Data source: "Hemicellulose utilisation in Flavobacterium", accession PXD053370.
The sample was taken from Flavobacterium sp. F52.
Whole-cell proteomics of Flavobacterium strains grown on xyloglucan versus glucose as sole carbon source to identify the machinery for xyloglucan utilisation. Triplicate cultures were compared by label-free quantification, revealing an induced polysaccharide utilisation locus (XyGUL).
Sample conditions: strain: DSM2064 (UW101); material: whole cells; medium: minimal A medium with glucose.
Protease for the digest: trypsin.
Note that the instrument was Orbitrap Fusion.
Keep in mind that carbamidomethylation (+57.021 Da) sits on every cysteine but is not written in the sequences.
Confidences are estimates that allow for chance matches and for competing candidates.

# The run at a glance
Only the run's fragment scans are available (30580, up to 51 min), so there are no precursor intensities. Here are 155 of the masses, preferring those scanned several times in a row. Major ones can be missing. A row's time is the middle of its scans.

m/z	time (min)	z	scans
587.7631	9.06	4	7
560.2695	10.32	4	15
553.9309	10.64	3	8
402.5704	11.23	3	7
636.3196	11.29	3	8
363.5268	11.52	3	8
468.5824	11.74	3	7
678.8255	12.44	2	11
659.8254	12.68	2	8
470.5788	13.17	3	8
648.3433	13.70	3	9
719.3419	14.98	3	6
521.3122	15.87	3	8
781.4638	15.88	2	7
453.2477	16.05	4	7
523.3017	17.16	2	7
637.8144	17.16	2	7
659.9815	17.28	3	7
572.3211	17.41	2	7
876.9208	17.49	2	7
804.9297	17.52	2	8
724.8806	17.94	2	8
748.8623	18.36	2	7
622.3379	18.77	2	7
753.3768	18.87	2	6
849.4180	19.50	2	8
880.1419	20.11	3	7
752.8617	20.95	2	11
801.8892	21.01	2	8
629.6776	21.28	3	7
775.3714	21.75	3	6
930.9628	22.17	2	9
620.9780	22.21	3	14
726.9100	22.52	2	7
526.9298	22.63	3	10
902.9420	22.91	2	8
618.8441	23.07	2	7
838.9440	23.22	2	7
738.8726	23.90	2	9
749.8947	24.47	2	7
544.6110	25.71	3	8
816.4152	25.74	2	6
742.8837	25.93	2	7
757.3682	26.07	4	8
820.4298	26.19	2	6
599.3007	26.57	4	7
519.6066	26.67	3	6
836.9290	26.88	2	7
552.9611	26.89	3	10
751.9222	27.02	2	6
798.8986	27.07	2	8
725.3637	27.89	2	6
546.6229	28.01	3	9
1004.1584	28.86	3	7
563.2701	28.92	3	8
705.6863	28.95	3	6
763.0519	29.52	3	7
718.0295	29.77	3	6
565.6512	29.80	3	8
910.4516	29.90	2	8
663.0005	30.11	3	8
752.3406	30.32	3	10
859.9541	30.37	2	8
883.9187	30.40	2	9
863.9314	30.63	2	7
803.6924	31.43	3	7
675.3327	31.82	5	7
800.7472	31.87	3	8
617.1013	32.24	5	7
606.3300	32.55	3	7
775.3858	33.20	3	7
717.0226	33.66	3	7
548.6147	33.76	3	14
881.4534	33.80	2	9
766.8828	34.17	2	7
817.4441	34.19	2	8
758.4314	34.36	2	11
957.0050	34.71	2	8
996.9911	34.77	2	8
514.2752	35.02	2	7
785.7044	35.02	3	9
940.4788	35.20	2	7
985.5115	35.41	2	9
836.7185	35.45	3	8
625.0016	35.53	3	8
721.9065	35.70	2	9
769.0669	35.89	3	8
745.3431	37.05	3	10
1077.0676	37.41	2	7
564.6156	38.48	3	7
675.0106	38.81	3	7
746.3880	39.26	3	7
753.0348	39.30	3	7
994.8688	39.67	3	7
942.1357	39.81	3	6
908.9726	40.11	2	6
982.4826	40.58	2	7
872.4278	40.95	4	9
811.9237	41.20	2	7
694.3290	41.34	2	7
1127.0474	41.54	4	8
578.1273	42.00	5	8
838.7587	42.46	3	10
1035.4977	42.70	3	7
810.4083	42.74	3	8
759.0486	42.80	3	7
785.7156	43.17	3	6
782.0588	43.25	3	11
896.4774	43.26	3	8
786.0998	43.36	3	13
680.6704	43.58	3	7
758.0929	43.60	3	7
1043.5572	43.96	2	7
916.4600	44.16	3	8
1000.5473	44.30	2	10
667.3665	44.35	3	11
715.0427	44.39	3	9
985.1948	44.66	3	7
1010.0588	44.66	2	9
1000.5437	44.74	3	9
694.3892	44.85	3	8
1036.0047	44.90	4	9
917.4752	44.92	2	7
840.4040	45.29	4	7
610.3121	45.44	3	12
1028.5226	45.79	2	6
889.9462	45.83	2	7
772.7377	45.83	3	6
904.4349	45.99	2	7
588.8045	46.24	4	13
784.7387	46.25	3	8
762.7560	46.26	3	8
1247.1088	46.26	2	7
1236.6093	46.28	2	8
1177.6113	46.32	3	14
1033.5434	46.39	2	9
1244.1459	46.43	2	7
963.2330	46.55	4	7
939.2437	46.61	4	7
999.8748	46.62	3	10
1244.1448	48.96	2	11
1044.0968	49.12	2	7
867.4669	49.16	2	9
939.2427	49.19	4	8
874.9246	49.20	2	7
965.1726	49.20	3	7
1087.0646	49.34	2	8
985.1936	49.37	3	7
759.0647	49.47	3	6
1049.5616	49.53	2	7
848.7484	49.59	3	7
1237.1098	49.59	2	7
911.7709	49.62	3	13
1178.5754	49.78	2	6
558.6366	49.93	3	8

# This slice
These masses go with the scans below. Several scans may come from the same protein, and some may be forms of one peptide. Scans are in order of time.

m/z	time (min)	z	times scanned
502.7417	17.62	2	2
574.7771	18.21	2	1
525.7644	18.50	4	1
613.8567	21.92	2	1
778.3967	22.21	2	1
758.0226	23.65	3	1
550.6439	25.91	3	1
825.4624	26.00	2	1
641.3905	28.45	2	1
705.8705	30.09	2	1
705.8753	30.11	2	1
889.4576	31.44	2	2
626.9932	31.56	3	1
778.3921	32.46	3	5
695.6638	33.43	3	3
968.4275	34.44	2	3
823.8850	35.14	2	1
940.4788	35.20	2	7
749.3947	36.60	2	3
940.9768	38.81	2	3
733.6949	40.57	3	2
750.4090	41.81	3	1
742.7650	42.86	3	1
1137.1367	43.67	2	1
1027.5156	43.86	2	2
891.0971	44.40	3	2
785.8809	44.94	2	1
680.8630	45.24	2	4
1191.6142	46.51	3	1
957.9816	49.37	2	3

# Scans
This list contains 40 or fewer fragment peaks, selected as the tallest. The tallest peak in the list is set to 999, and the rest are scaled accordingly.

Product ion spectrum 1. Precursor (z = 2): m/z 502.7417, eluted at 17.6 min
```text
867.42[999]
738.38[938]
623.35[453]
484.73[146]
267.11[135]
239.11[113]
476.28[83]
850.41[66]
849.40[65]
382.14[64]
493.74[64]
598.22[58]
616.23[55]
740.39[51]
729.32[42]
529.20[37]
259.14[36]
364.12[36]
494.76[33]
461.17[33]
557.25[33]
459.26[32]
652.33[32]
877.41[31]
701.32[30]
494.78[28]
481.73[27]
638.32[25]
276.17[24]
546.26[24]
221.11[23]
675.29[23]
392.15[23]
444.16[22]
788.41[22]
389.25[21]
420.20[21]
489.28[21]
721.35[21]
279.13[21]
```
Best match: HEDFSLTR - confident
Assignments: 239.11 a2, 259.14 y2-NH3, 267.11 b2, 276.17 y2, 364.12 b3-H2O, 382.14 b3, 389.25 y3, 392.15 internal EDF, 459.26 y4-NH3, 476.28 y4, 493.74 p-H2O++, 529.20 b4, 598.22 b5-H2O, 616.23 b5, 623.35 y5, 701.32 a6, 721.35 y6-NH3, 729.32 b6, 738.38 y6, 849.40 y7-H2O, 850.41 y7-H2O isotope, 867.42 y7

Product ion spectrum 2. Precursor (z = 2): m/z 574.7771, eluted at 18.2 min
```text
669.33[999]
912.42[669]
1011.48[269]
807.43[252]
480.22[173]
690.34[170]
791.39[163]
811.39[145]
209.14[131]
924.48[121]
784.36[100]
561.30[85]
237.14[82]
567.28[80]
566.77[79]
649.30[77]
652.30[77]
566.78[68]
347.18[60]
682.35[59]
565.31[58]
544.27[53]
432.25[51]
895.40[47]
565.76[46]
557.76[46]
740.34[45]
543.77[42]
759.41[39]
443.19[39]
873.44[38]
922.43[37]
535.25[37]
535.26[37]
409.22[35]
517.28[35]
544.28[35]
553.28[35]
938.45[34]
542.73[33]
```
Best match: HVQDPYSFR - confident
From: Histidine ammonia-lyase (hutH, A0AAC9CWC5, Flavobacterium anhuiense)
Assignments: 237.14 b2, 347.18 b3-H2O, 409.22 y3, 480.22 b4, 565.76 p-H2O++, 652.30 y5-NH3, 669.33 y5, 740.34 b6, 784.36 y6, 895.40 y7-NH3, 912.42 y7, 1011.48 y8

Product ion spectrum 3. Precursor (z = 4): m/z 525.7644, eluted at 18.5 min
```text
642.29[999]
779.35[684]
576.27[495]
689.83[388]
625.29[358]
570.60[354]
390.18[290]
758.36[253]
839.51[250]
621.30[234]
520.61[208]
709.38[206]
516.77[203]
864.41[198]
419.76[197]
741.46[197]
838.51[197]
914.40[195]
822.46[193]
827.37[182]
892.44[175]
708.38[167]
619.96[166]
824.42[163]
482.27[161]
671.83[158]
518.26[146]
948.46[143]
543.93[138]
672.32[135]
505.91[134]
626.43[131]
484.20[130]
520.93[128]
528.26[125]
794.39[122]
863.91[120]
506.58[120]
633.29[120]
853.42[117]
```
Best match: ILFPNHHSVYLHDTNHR - confident
From: Peptidoglycan binding domain-containing protein (NU08_1449, A0A444W1K1, Flavobacterium anhuiense)
Assignments: 390.18 y6++, 505.91 y12+++, 528.26 y8++, 543.93 y13+++, 576.27 y14+++, 621.30 y10++, 625.29 y15+++, 642.29 y5, 672.32 internal PNHHSV, 689.83 y11++, 758.36 y12++, 779.35 y6, 863.91 y14++, 864.41 y14++ isotope, 892.44 y7

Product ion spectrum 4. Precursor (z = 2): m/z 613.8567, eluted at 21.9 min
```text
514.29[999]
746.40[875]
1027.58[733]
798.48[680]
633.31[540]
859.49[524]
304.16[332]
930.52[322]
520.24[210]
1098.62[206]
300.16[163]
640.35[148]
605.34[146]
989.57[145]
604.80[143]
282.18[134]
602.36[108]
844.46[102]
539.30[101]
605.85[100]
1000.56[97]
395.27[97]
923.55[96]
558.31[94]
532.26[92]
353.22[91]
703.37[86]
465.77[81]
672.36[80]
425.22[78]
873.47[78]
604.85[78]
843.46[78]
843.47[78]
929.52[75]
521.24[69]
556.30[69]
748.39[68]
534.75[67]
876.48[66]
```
Best match: KAPAIILTDER - confident
From: Peptidoglycan binding domain-containing protein (NU08_1449, A0A444W1K1, Flavobacterium anhuiense)
Assignments: 304.16 y2, 353.22 internal APAI, 395.27 internal PAII, 465.77 y8++, 514.29 y9++, 604.85 p-H2O++, 605.34 p-NH3++, 633.31 y5, 746.40 y6, 859.49 y7, 923.55 b9, 930.52 y8, 1027.58 y9, 1098.62 y10

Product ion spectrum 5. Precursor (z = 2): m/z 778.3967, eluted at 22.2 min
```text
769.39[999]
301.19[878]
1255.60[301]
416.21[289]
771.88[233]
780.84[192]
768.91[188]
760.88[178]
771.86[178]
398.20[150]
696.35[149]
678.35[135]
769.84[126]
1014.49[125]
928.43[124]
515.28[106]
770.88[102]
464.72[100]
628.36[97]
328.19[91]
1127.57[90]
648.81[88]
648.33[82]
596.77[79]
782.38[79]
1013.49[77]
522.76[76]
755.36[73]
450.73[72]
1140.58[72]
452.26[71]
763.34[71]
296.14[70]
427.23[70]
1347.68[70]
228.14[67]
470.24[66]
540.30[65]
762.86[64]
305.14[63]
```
Best match: HASYQNNLLVDPGK - fairly confident
Assignments: 296.14 b3, 301.19 y3, 328.19 internal LVD, 398.20 y4-H2O, 416.21 y4, 464.72 b8++, 470.24 internal QNNL, 515.28 y5, 540.30 y10-H2O++, 628.36 y6, 696.35 b13-H2O++, 769.39 p-H2O++, 928.43 b8, 1140.58 b10, 1255.60 b11, 1347.68 y12

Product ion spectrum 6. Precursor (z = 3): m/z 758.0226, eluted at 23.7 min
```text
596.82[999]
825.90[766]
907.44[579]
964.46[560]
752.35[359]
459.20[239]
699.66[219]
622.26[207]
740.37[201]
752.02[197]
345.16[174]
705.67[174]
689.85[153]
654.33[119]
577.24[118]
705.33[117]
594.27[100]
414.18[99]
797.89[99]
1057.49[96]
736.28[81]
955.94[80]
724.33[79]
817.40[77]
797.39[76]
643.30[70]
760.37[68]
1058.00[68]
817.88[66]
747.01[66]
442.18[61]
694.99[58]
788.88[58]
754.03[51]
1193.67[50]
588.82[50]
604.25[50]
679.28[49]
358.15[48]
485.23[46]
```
Best match: TGWNYGNTADPGSDKYKLER - fairly confident
Assignments: 345.16 b3, 358.15 internal GWN, 442.18 b4-NH3, 459.20 b4, 594.27 a5, 596.82 y10++, 604.25 b5-H2O, 622.26 b5, 643.30 y17+++, 654.33 y11++, 679.28 b6, 689.85 y12++, 705.33 y18+++, 705.67 y18+++ isotope, 740.37 y13++, 752.02 p-H2O+++, 752.35 p-NH3+++, 788.88 y14-NH3++, 797.39 y14++, 797.89 y14++ isotope, 825.90 y15++, 907.44 y16++, 955.94 y17-NH3++, 964.46 y17++

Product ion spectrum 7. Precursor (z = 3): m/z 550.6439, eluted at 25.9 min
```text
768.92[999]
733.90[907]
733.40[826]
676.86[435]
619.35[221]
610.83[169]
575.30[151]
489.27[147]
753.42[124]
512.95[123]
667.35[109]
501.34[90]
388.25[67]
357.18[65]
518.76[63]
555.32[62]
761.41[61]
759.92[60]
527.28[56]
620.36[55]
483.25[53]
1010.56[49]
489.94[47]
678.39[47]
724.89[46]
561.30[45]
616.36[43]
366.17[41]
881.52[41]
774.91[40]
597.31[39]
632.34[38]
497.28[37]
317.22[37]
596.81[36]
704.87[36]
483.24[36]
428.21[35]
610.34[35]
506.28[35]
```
Best match: IALDQVEKHDIAIGK - confident
From: Patatin (NU08_4142, A0A444VTC8, Flavobacterium anhuiense)
Assignments: 317.22 y3, 357.18 internal LDQ, 366.17 internal HDI, 388.25 y4, 428.21 internal ALDQ, 489.27 y13+++, 501.34 y5, 512.95 y14+++, 555.32 y10++, 575.30 b10++, 610.34 y11-H2O++, 610.83 y11-NH3++, 616.36 y6, 619.35 y11++, 667.35 b12++, 676.86 y12++, 724.89 y13-NH3++, 733.40 y13++, 733.90 y13++ isotope, 753.42 y7, 759.92 y14-H2O++, 768.92 y14++, 881.52 y8, 1010.56 y9

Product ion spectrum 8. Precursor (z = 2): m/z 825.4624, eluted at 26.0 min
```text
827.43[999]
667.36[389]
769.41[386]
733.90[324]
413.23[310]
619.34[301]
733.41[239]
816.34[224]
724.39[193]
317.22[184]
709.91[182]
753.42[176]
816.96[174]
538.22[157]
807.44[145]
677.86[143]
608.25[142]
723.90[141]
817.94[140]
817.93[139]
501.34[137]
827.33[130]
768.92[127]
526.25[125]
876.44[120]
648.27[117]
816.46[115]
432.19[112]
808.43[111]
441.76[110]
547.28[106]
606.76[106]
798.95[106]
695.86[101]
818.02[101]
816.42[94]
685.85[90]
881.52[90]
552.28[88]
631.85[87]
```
The same neutral mass as scan 7, at another charge and at about the same time. Shared peaks include that scan's b12++, y3, y5, y7, y8, y11++, y13++ and y14++.
Best match: IALDQVEKHDIAIGK - confident
From: Patatin (NU08_4142, A0A444VTC8, Flavobacterium anhuiense)
Assignments: 317.22 y3, 413.23 b4, 501.34 y5, 619.34 y11++, 631.85 b11++, 667.36 b12++, 723.90 b13++, 724.39 y13-H2O++, 733.41 y13++, 733.90 y13++ isotope, 753.42 y7, 768.92 y14++, 769.41 b7, 816.46 p-H2O++, 816.96 p-NH3++, 881.52 y8

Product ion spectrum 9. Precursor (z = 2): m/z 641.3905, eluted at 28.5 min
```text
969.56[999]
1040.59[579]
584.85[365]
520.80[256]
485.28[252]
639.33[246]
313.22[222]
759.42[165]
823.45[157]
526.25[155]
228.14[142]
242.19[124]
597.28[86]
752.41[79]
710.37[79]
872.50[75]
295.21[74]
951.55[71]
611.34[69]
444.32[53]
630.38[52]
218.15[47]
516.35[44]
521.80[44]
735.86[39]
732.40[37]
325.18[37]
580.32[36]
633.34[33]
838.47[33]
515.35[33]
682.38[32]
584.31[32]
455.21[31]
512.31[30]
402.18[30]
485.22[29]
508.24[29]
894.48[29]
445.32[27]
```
Best match: IKAPIEDALIAK - confident
From: SnoaL-like domain-containing protein (BB050_01286, A0AAC9CYB3, Flavobacterium anhuiense)
Assignments: 218.15 y2, 242.19 b2, 295.21 b3-H2O, 313.22 b3, 444.32 y4, 455.21 internal PIED, 485.28 y9++, 515.35 y5, 520.80 y10++, 526.25 internal PIEDA, 584.85 y11++, 630.38 y6, 639.33 internal PIEDAL, 759.42 y7, 838.47 b8, 872.50 y8, 951.55 b9, 969.56 y9, 1040.59 y10

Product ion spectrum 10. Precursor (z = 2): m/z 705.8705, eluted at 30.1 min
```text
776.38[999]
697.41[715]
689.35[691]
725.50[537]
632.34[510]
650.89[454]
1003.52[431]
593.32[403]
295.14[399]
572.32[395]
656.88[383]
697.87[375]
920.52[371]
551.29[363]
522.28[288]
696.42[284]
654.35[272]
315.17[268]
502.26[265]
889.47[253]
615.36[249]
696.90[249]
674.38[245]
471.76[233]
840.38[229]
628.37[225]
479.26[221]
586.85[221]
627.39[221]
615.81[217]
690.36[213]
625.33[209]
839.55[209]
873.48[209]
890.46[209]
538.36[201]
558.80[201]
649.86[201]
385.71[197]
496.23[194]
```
Best match: FFLNLSKEEQR - confident
Assignments: 295.14 b2, 315.17 internal NLS, 502.26 y8++, 522.28 b4, 558.80 y9++, 632.34 y10++, 689.35 y5, 776.38 y6, 889.47 y7, 1003.52 y8

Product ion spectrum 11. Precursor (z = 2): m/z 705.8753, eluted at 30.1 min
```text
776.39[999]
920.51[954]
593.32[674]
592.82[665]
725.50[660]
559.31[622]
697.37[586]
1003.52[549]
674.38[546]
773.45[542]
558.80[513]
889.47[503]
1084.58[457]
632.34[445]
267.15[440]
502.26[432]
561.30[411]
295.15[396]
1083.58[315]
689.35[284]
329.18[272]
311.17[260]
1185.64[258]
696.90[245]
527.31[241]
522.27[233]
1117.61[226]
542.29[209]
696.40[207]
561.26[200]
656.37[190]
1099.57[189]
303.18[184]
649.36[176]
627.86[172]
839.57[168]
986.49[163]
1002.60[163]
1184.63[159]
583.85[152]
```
The same precursor as scan 10 and at about the same time. The peaks in common include that scan's b4, y5, y6, y7, y8, y8++, y9++ and y10++.
Best match: FFLNLSKEEQR - fairly confident
Assignments: 267.15 a2, 295.15 b2, 303.18 y2, 502.26 y8++, 522.27 b4, 558.80 y9++, 559.31 y9++ isotope, 561.26 y4, 632.34 y10++, 689.35 y5, 776.39 y6, 889.47 y7, 986.49 y8-NH3, 1003.52 y8, 1099.57 y9-NH3
Looks chimeric with: NLTYFVIKEER [z=2] - 329.18 b3, 561.30 y4, 674.38 y5, 773.45 y6, 920.51 y7, 1083.58 y8, 1184.63 y9

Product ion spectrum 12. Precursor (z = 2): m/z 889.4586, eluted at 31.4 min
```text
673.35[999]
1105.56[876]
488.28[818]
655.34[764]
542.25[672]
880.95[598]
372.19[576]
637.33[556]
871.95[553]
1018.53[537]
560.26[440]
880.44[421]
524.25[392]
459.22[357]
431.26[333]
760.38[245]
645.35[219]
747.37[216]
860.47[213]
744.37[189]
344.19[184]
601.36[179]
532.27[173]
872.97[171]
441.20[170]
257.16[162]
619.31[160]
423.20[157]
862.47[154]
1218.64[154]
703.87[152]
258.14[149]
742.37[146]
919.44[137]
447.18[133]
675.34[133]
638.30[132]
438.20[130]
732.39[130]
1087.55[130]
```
Best match: GGGLSSTISGTQMLGGVQK - confident
From: Protein-export membrane protein SecG (BB050_00777, A0AAC9CY70, Flavobacterium anhuiense)
Assignments: 258.14 y2-NH3, 372.19 b5, 431.26 y4, 441.20 b6-H2O, 459.22 b6, 488.28 y5, 532.27 a7, 542.25 b7-H2O, 560.26 b7, 601.36 y6, 645.35 a8, 655.34 b8-H2O, 673.35 b8, 703.87 y14++, 732.39 y7, 742.37 b9-H2O, 747.37 y15++, 760.38 b9, 860.47 y8, 880.44 p-H2O++, 880.95 p-NH3++, 1018.53 y10, 1087.55 y11-H2O, 1105.56 y11, 1218.64 y12

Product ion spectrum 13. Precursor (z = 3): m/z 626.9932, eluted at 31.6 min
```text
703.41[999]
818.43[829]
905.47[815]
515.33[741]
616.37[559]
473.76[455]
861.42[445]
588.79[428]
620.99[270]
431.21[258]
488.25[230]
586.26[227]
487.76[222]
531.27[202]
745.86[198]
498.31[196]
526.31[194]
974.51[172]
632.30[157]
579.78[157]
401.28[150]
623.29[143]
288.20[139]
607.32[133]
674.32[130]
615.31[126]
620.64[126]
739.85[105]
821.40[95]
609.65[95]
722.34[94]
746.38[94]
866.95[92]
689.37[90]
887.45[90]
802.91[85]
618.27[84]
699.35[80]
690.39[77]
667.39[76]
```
Best match: FKLHYGDLSDSTNLIR - confident
Assignments: 288.20 y2, 401.28 y3, 431.21 b7++, 487.76 b8++, 515.33 y4, 526.31 b4, 531.27 b9++, 579.78 b10-H2O++, 588.79 b10++, 616.37 y5, 620.99 p-H2O+++, 623.29 b11-H2O++, 632.30 b11++, 689.37 b5, 703.41 y6, 739.85 b13++, 745.86 y13++, 818.43 y7, 861.42 b7, 887.45 y8-H2O, 905.47 y8, 974.51 b8

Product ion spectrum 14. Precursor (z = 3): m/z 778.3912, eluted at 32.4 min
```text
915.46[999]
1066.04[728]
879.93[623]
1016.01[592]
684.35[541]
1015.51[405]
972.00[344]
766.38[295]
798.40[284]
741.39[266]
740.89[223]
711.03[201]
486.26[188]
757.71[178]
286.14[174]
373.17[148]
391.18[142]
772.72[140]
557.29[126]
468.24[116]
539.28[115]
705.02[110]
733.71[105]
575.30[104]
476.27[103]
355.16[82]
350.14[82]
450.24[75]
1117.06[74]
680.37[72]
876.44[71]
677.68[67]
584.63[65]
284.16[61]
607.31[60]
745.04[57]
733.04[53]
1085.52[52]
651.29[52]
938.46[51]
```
Best match: TTTSLAYDIPGKFEETRFEK - confident
Assignments: 286.14 b3-H2O, 350.14 internal AYD, 373.17 b4-H2O, 391.18 b4, 486.26 b5-H2O, 557.29 b6-H2O, 575.30 b6, 607.31 y9++, 680.37 y5, 684.35 y11++, 711.03 y18+++, 740.89 y12++, 741.39 y12++ isotope, 772.72 p-NH3+++, 798.40 y13++, 879.93 y14++, 915.46 y15++, 938.46 y7, 972.00 y16++, 1015.51 y17++, 1016.01 y17++ isotope, 1066.04 y18++, 1085.52 y8

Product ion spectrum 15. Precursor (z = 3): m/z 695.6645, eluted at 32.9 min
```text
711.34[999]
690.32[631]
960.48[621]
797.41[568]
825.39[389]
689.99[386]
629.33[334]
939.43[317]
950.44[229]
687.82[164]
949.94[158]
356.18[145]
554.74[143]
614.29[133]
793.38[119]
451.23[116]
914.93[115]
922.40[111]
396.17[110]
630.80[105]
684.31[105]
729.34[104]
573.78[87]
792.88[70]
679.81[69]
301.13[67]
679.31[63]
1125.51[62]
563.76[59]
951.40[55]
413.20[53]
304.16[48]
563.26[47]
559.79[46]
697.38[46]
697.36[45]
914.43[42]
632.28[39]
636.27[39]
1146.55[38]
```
Best match: no reliable match

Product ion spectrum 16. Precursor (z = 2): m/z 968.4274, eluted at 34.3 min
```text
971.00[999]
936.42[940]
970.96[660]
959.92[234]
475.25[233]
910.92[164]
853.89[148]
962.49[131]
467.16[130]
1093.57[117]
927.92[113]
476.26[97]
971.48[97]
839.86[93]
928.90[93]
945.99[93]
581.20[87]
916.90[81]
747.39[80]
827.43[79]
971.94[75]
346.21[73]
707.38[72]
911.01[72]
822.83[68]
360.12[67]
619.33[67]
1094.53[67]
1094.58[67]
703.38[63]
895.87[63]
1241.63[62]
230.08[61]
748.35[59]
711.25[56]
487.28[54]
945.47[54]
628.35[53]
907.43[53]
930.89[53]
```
Best match: DNFGM[Oxidation]DFYALRDEAQK - fairly confident
Assignments: 230.08 b2, 346.21 y3, 360.12 b3-NH3, 467.16 internal FGM[Oxidation]D, 475.25 y4, 581.20 b5, 822.83 b14-NH3++, 853.89 y14++, 910.92 y15++, 959.92 p-NH3++, 1093.57 y9

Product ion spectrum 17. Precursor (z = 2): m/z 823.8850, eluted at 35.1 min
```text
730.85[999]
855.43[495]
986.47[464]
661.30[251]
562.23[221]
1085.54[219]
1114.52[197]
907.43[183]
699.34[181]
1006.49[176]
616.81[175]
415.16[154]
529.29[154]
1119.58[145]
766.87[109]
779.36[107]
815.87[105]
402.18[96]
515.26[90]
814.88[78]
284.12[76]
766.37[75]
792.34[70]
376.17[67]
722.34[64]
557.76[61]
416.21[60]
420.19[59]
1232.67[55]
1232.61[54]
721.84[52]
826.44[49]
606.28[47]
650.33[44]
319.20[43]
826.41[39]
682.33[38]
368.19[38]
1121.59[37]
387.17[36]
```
Best match: ANFSIPEDFGDLHGK - tentative
Assignments: 402.18 b4-H2O, 420.19 b4, 515.26 b5-H2O, 557.76 y10++, 722.34 b13++, 779.36 y14-H2O++, 814.88 p-H2O++, 1114.52 y10
Looks chimeric with: LSSQILVQENDFVR [z=2] - 416.21 b4, 529.29 b5, 907.43 y7, 1006.49 y8, 1119.58 y9

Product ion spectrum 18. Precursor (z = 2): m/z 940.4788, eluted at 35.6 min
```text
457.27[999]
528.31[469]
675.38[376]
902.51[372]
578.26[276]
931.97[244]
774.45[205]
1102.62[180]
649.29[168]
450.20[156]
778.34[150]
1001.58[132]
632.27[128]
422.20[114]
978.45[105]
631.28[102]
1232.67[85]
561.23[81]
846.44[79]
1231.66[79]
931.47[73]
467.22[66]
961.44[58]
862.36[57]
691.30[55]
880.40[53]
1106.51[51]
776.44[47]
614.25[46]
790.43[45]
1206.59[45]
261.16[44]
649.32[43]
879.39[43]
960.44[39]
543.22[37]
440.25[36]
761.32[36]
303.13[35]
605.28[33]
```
Best match: TSNFQAETVQVFAPVNK - confident
Assignments: 261.16 y2, 303.13 b3, 422.20 a4, 440.25 y4-NH3, 450.20 b4, 457.27 y4, 528.31 y5, 561.23 b5-NH3, 578.26 b5, 631.28 b6-H2O, 632.27 b6-NH3, 649.29 b6, 675.38 y6, 774.45 y7, 778.34 b7, 846.44 y15++, 862.36 b8-NH3, 879.39 b8, 902.51 y8, 931.47 p-H2O++, 931.97 p-NH3++, 960.44 b9-H2O, 978.45 b9, 1001.58 y9, 1102.62 y10, 1106.51 b10, 1231.66 y11, 1232.67 y11 isotope

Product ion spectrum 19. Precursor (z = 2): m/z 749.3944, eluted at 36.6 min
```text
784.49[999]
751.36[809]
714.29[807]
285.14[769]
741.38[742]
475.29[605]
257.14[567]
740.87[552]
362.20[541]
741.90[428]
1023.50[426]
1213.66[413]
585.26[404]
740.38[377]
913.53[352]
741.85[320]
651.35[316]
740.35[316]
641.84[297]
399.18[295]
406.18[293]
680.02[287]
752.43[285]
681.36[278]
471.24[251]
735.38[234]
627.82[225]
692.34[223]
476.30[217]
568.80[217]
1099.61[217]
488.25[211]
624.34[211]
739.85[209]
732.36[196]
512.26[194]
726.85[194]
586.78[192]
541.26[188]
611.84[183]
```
Best match: HFNWEPIVLQSK - confident
From: Histidine ammonia-lyase (hutH, A0AAC9CWC5, Flavobacterium anhuiense)
Assignments: 257.14 a2, 285.14 b2, 362.20 y3, 399.18 b3, 406.18 b6++, 475.29 y4, 512.26 b8++, 568.80 b9++, 585.26 b4, 714.29 b5, 740.38 p-H2O++, 740.87 p-NH3++, 784.49 y7, 913.53 y8, 1023.50 b8, 1099.61 y9, 1213.66 y10

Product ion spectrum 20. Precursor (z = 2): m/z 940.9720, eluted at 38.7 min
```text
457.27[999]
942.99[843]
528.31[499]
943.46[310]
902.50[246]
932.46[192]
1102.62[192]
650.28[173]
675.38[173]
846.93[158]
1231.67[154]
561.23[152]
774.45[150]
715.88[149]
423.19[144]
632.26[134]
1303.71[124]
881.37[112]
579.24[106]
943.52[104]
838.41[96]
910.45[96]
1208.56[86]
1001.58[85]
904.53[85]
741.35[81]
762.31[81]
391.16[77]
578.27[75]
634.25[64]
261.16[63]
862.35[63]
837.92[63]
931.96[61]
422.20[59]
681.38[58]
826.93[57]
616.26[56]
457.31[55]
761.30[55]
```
Compared with scan 18, this peptide measures about 0.99 Da heavier. The peaks in common include scan 18's y4, y5, y6, y7, y8, y9, y10 and y11. Moved by the same mass, divided by the ion's charge: scan 18's b5 to 579.24, b6 to 650.28, y15++ to 846.93.
Best match: TSN[Deamidated]FQAETVQVFAPVNK - fairly confident / TSNFQ[Deamidated]AETVQVFAPVNK - doubtful
Localization is not certain.
Assignments, assuming the first: 261.16 y2, 457.27 y4, 528.31 y5, 561.23 b5-H2O, 579.24 b5, 632.26 b6-H2O, 650.28 b6, 675.38 y6, 715.88 y13++, 761.30 b7-H2O, 774.45 y7, 837.92 y15-H2O++, 838.41 y15-NH3++, 846.93 y15++, 862.35 b8-H2O, 902.50 y8, 931.96 p-H2O++, 932.46 p-NH3++, 1001.58 y9, 1102.62 y10, 1231.67 y11

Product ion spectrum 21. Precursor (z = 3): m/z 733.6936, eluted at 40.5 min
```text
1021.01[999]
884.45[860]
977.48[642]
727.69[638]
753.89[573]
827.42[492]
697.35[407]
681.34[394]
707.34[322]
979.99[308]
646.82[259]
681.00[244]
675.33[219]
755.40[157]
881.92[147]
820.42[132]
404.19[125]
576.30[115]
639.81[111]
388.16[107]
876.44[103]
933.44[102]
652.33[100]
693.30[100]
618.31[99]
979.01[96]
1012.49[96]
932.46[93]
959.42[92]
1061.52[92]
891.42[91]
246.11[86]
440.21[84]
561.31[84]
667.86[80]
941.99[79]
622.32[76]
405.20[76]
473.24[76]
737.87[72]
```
Best match: SASWNFLTGDKATIMDLSNK - confident
Assignments: 246.11 b3, 388.16 internal SWN, 473.24 internal IMDL, 576.30 y5, 618.31 y11++, 639.81 b12++, 646.82 y12++, 681.00 y18+++, 681.34 b13-H2O++, 693.30 b6, 697.35 y13++, 707.34 y6, 727.69 p-H2O+++, 737.87 b14-H2O++, 753.89 y14++, 820.42 y7, 827.42 y15++, 884.45 y16++, 977.48 y17++, 1012.49 y18-NH3++, 1021.01 y18++

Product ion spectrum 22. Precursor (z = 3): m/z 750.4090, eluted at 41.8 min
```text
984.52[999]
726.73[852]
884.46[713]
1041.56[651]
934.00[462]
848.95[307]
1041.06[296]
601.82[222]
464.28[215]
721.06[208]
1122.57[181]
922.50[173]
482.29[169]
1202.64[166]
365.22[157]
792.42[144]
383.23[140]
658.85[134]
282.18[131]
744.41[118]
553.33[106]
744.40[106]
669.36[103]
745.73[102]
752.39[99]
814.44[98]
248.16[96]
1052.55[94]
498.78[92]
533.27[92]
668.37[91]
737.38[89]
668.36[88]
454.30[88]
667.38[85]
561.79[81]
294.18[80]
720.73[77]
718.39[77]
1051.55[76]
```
Best match: APITVANFVTLAEGKNEFVTK - confident
Assignments: 248.16 y2, 282.18 b3, 365.22 b4-H2O, 383.23 b4, 454.30 a5, 464.28 b5-H2O, 482.29 b5, 553.33 b6, 561.79 y10++, 667.38 b7, 718.39 y13++, 726.73 y20+++, 737.38 y6, 744.40 p-H2O+++, 814.44 b8, 848.95 y15++, 884.46 y16++, 922.50 y8, 934.00 y17++, 984.52 y18++, 1041.06 y19++, 1041.56 y19++ isotope, 1051.55 y9, 1052.55 y9 isotope, 1122.57 y10

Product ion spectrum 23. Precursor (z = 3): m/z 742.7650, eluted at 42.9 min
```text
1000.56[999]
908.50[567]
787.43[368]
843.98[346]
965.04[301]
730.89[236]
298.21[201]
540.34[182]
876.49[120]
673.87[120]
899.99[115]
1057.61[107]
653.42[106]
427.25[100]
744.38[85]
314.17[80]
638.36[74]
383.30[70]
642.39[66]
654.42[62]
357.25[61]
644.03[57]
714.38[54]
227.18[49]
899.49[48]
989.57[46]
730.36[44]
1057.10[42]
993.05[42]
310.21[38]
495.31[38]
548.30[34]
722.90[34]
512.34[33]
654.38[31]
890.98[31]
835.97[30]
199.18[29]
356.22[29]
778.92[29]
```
Best match: ILAIELLNASQAIAYREPLK - confident
From: Histidine ammonia-lyase (hutH, A0AAC9CWC5, Flavobacterium anhuiense)
Assignments: 199.18 a2, 227.18 b2, 298.21 b3, 314.17 internal AIE, 356.22 internal IEL, 357.25 y3, 427.25 internal LAIE, 540.34 b5, 638.36 y11++, 642.39 y5, 653.42 b6, 673.87 y12++, 730.89 y13++, 778.92 y14-NH3++, 787.43 y14++, 843.98 y15++, 876.49 y7, 899.49 y16-H2O++, 899.99 y16-NH3++, 908.50 y16++, 965.04 y17++, 989.57 y8, 1000.56 y18++, 1057.10 y19++

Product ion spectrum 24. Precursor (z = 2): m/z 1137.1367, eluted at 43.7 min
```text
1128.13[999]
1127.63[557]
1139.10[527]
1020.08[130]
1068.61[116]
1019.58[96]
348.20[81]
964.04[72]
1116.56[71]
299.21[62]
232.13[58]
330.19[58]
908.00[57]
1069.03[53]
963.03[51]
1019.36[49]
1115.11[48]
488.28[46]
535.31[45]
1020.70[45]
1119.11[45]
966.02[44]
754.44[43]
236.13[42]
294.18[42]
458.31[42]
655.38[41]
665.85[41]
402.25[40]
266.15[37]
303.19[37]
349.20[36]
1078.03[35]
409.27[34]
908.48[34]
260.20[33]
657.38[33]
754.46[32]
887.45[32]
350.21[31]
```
Best match: no confident match

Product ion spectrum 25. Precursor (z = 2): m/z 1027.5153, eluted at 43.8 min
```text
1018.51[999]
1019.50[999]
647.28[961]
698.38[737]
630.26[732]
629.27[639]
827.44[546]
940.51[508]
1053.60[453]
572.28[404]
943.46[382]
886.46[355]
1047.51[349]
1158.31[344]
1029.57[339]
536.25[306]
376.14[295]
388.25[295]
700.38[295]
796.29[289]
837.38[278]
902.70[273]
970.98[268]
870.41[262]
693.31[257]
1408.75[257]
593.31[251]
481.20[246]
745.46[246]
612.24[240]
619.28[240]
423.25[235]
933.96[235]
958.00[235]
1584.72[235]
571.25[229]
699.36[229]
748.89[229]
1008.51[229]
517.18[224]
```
Best match: IGNSGSMPQEIIEGFAYLK - fairly confident
Assignments: 423.25 y3, 619.28 a7, 629.27 b7-H2O, 630.26 b7-NH3, 647.28 b7, 698.38 y6, 827.44 y7, 933.96 y17-NH3++, 940.51 y8, 970.98 y18++, 1018.51 p-H2O++, 1053.60 y9

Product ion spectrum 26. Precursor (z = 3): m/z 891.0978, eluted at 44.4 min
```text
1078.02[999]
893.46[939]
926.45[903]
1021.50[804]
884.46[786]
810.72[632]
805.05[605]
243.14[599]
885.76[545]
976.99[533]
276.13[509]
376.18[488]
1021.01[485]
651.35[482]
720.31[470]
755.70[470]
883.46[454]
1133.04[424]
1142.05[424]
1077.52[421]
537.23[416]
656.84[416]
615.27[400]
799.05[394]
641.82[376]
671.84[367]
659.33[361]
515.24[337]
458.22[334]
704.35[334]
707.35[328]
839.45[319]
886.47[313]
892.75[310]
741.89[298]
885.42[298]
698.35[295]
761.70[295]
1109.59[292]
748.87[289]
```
Best match: EIFQNSTPAETIQFVEDAFKDNK - fairly confident
Assignments: 243.14 b2, 376.18 y3, 615.27 b5-NH3, 651.35 y5, 885.42 p-NH3+++, 885.76 p-NH3+++ isotope, 926.45 y16++, 976.99 y17++, 1077.52 y19++, 1078.02 y19++ isotope, 1133.04 y20-NH3++

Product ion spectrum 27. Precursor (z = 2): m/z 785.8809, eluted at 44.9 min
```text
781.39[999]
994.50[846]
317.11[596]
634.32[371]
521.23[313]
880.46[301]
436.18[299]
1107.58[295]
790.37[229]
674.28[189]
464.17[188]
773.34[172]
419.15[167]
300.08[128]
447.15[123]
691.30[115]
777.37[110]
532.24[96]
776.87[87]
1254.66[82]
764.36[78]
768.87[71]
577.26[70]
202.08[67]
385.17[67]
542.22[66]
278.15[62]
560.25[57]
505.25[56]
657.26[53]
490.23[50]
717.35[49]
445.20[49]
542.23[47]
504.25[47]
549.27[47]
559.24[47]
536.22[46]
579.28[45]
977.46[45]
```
Best match: SNDFLNVFLNEMK - confident
Assignments: 202.08 b2, 278.15 y2, 300.08 b3-NH3, 317.11 b3, 436.18 a4, 447.15 b4-NH3, 464.17 b4, 490.23 internal NDFL, 521.23 y4, 549.27 a5, 559.24 b5-H2O, 577.26 b5, 634.32 y5, 674.28 b6-NH3, 691.30 b6, 764.36 y6-NH3, 773.34 b7-NH3, 776.87 p-H2O++, 777.37 p-NH3++, 781.39 y6, 790.37 b7, 880.46 y7, 977.46 y8-NH3, 994.50 y8, 1107.58 y9, 1254.66 y10

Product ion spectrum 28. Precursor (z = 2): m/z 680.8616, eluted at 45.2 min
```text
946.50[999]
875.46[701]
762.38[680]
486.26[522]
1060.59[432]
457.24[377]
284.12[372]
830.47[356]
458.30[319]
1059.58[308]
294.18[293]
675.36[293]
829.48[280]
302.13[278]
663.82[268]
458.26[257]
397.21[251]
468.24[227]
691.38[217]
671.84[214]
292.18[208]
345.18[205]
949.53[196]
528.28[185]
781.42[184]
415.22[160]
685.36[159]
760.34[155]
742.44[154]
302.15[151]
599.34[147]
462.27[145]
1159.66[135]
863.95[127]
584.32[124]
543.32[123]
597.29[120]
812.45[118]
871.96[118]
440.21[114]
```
Best match: N[Deamidated]SVLALSFAYKF - confident
Assignments: 284.12 b3-H2O, 294.18 y2, 302.13 b3, 397.21 b4-H2O, 415.22 b4, 440.21 y3-NH3, 457.24 y3, 458.26 a5, 468.24 b5-H2O, 486.26 b5, 528.28 y4, 599.34 b6, 675.36 y5, 762.38 y6, 875.46 y7, 946.50 y8, 1059.58 y9

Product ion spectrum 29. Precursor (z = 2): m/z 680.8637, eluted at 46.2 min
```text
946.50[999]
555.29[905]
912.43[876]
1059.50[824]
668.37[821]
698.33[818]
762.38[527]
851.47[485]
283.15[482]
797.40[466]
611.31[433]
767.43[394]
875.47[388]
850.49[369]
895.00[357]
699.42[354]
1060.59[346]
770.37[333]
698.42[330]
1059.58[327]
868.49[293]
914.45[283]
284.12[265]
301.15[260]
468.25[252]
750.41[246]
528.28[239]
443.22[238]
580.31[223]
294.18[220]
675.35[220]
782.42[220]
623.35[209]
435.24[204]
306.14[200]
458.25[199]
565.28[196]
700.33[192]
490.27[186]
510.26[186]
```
Best match: NSVLALSFAYKF as its M+1 isotope - fairly confident
Assignments: 284.12 b3-NH3, 294.18 y2, 301.15 b3, 306.14 internal SFA, 468.25 b5-NH3, 528.28 y4, 623.35 y11++, 668.37 b7-NH3, 675.35 y5, 762.38 y6, 875.47 y7, 946.50 y8, 1059.58 y9, 1060.59 y9 isotope

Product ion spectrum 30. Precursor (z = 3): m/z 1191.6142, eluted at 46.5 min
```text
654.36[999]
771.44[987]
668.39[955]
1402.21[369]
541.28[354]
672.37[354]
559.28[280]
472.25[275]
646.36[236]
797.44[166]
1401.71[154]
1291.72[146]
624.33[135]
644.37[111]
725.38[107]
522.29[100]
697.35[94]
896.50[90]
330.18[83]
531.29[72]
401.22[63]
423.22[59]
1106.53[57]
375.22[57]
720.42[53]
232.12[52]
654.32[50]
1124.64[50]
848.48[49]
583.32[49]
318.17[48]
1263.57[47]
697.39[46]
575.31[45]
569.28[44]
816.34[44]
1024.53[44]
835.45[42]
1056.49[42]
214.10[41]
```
Best match: no reliable match

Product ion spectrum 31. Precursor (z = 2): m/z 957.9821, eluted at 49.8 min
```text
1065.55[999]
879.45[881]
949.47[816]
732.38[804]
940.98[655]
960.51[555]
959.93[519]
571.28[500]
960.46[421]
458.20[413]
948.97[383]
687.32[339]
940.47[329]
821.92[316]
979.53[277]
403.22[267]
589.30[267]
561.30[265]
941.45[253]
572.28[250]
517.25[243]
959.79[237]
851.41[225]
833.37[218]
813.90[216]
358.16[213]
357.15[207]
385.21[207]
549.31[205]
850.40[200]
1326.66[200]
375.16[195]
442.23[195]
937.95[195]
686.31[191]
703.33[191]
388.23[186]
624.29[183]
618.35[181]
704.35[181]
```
Best match: WSTTLNFSVFNQEITK - fairly confident
Assignments: 357.15 b3-H2O, 375.16 b3, 403.22 internal STTL, 458.20 b4-H2O, 561.30 a5, 571.28 b5-H2O, 589.30 b5, 618.35 y5, 686.31 b6-NH3, 703.33 b6, 732.38 y6, 833.37 b7-NH3, 850.40 b7, 879.45 y7, 948.97 p-H2O++, 949.47 p-NH3++, 960.51 y8-H2O, 1065.55 y9, 1326.66 y11

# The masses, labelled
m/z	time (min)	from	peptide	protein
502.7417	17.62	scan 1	HEDFSLTR	-
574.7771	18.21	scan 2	HVQDPYSFR	hutH
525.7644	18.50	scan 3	ILFPNHHSVYLHDTNHR	Peptidoglycan binding domain-containing protein (A0A444W1K1)
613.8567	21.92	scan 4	KAPAIILTDER	Peptidoglycan binding domain-containing protein (A0A444W1K1)
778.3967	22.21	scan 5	HASYQNNLLVDPGK	-
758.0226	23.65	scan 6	TGWNYGNTADPGSDKYKLER	-
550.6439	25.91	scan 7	IALDQVEKHDIAIGK	Patatin (A0A444VTC8)
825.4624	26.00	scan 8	IALDQVEKHDIAIGK	Patatin (A0A444VTC8)
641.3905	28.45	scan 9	IKAPIEDALIAK	SnoaL-like domain-containing protein (A0AAC9CYB3)
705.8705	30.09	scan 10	FFLNLSKEEQR	-
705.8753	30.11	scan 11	FFLNLSKEEQR	-
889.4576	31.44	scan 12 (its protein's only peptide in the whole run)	GGGLSSTISGTQMLGGVQK	Protein-export membrane protein SecG (A0AAC9CY70) (rests on one peptide)
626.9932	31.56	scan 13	FKLHYGDLSDSTNLIR	-
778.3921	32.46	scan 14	TTTSLAYDIPGKFEETRFEK	-
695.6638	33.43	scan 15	not assigned	-
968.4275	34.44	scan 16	DNFGM[Oxidation]DFYALRDEAQK	-
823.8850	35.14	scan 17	ANFSIPEDFGDLHGK (uncertain)	-
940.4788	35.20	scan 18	TSNFQAETVQVFAPVNK	-
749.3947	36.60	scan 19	HFNWEPIVLQSK	hutH
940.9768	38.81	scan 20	TSN[Deamidated]FQAETVQVFAPVNK (site uncertain)	-
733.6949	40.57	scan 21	SASWNFLTGDKATIMDLSNK	-
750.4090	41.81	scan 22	APITVANFVTLAEGKNEFVTK	-
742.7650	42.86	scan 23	ILAIELLNASQAIAYREPLK	hutH
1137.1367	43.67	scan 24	not assigned	-
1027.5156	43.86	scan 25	IGNSGSMPQEIIEGFAYLK	-
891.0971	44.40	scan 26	EIFQNSTPAETIQFVEDAFKDNK	-
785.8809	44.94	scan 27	SNDFLNVFLNEMK	-
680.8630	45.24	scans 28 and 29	N[Deamidated]SVLALSFAYKF	-
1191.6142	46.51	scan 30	not assigned	-
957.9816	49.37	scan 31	WSTTLNFSVFNQEITK	-

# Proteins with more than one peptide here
- Scans 2, 19 and 23: 3 peptides of Histidine ammonia-lyase (hutH, A0AAC9CWC5, Flavobacterium anhuiense). These scans cover residues 180-191, 275-283 and 436-455 of its 504 residues.
- Scans 3 and 4: 2 peptides of Peptidoglycan binding domain-containing protein (NU08_1449, A0A444W1K1, Flavobacterium anhuiense). These scans cover residues 30-40 and 419-435 of its 527 residues.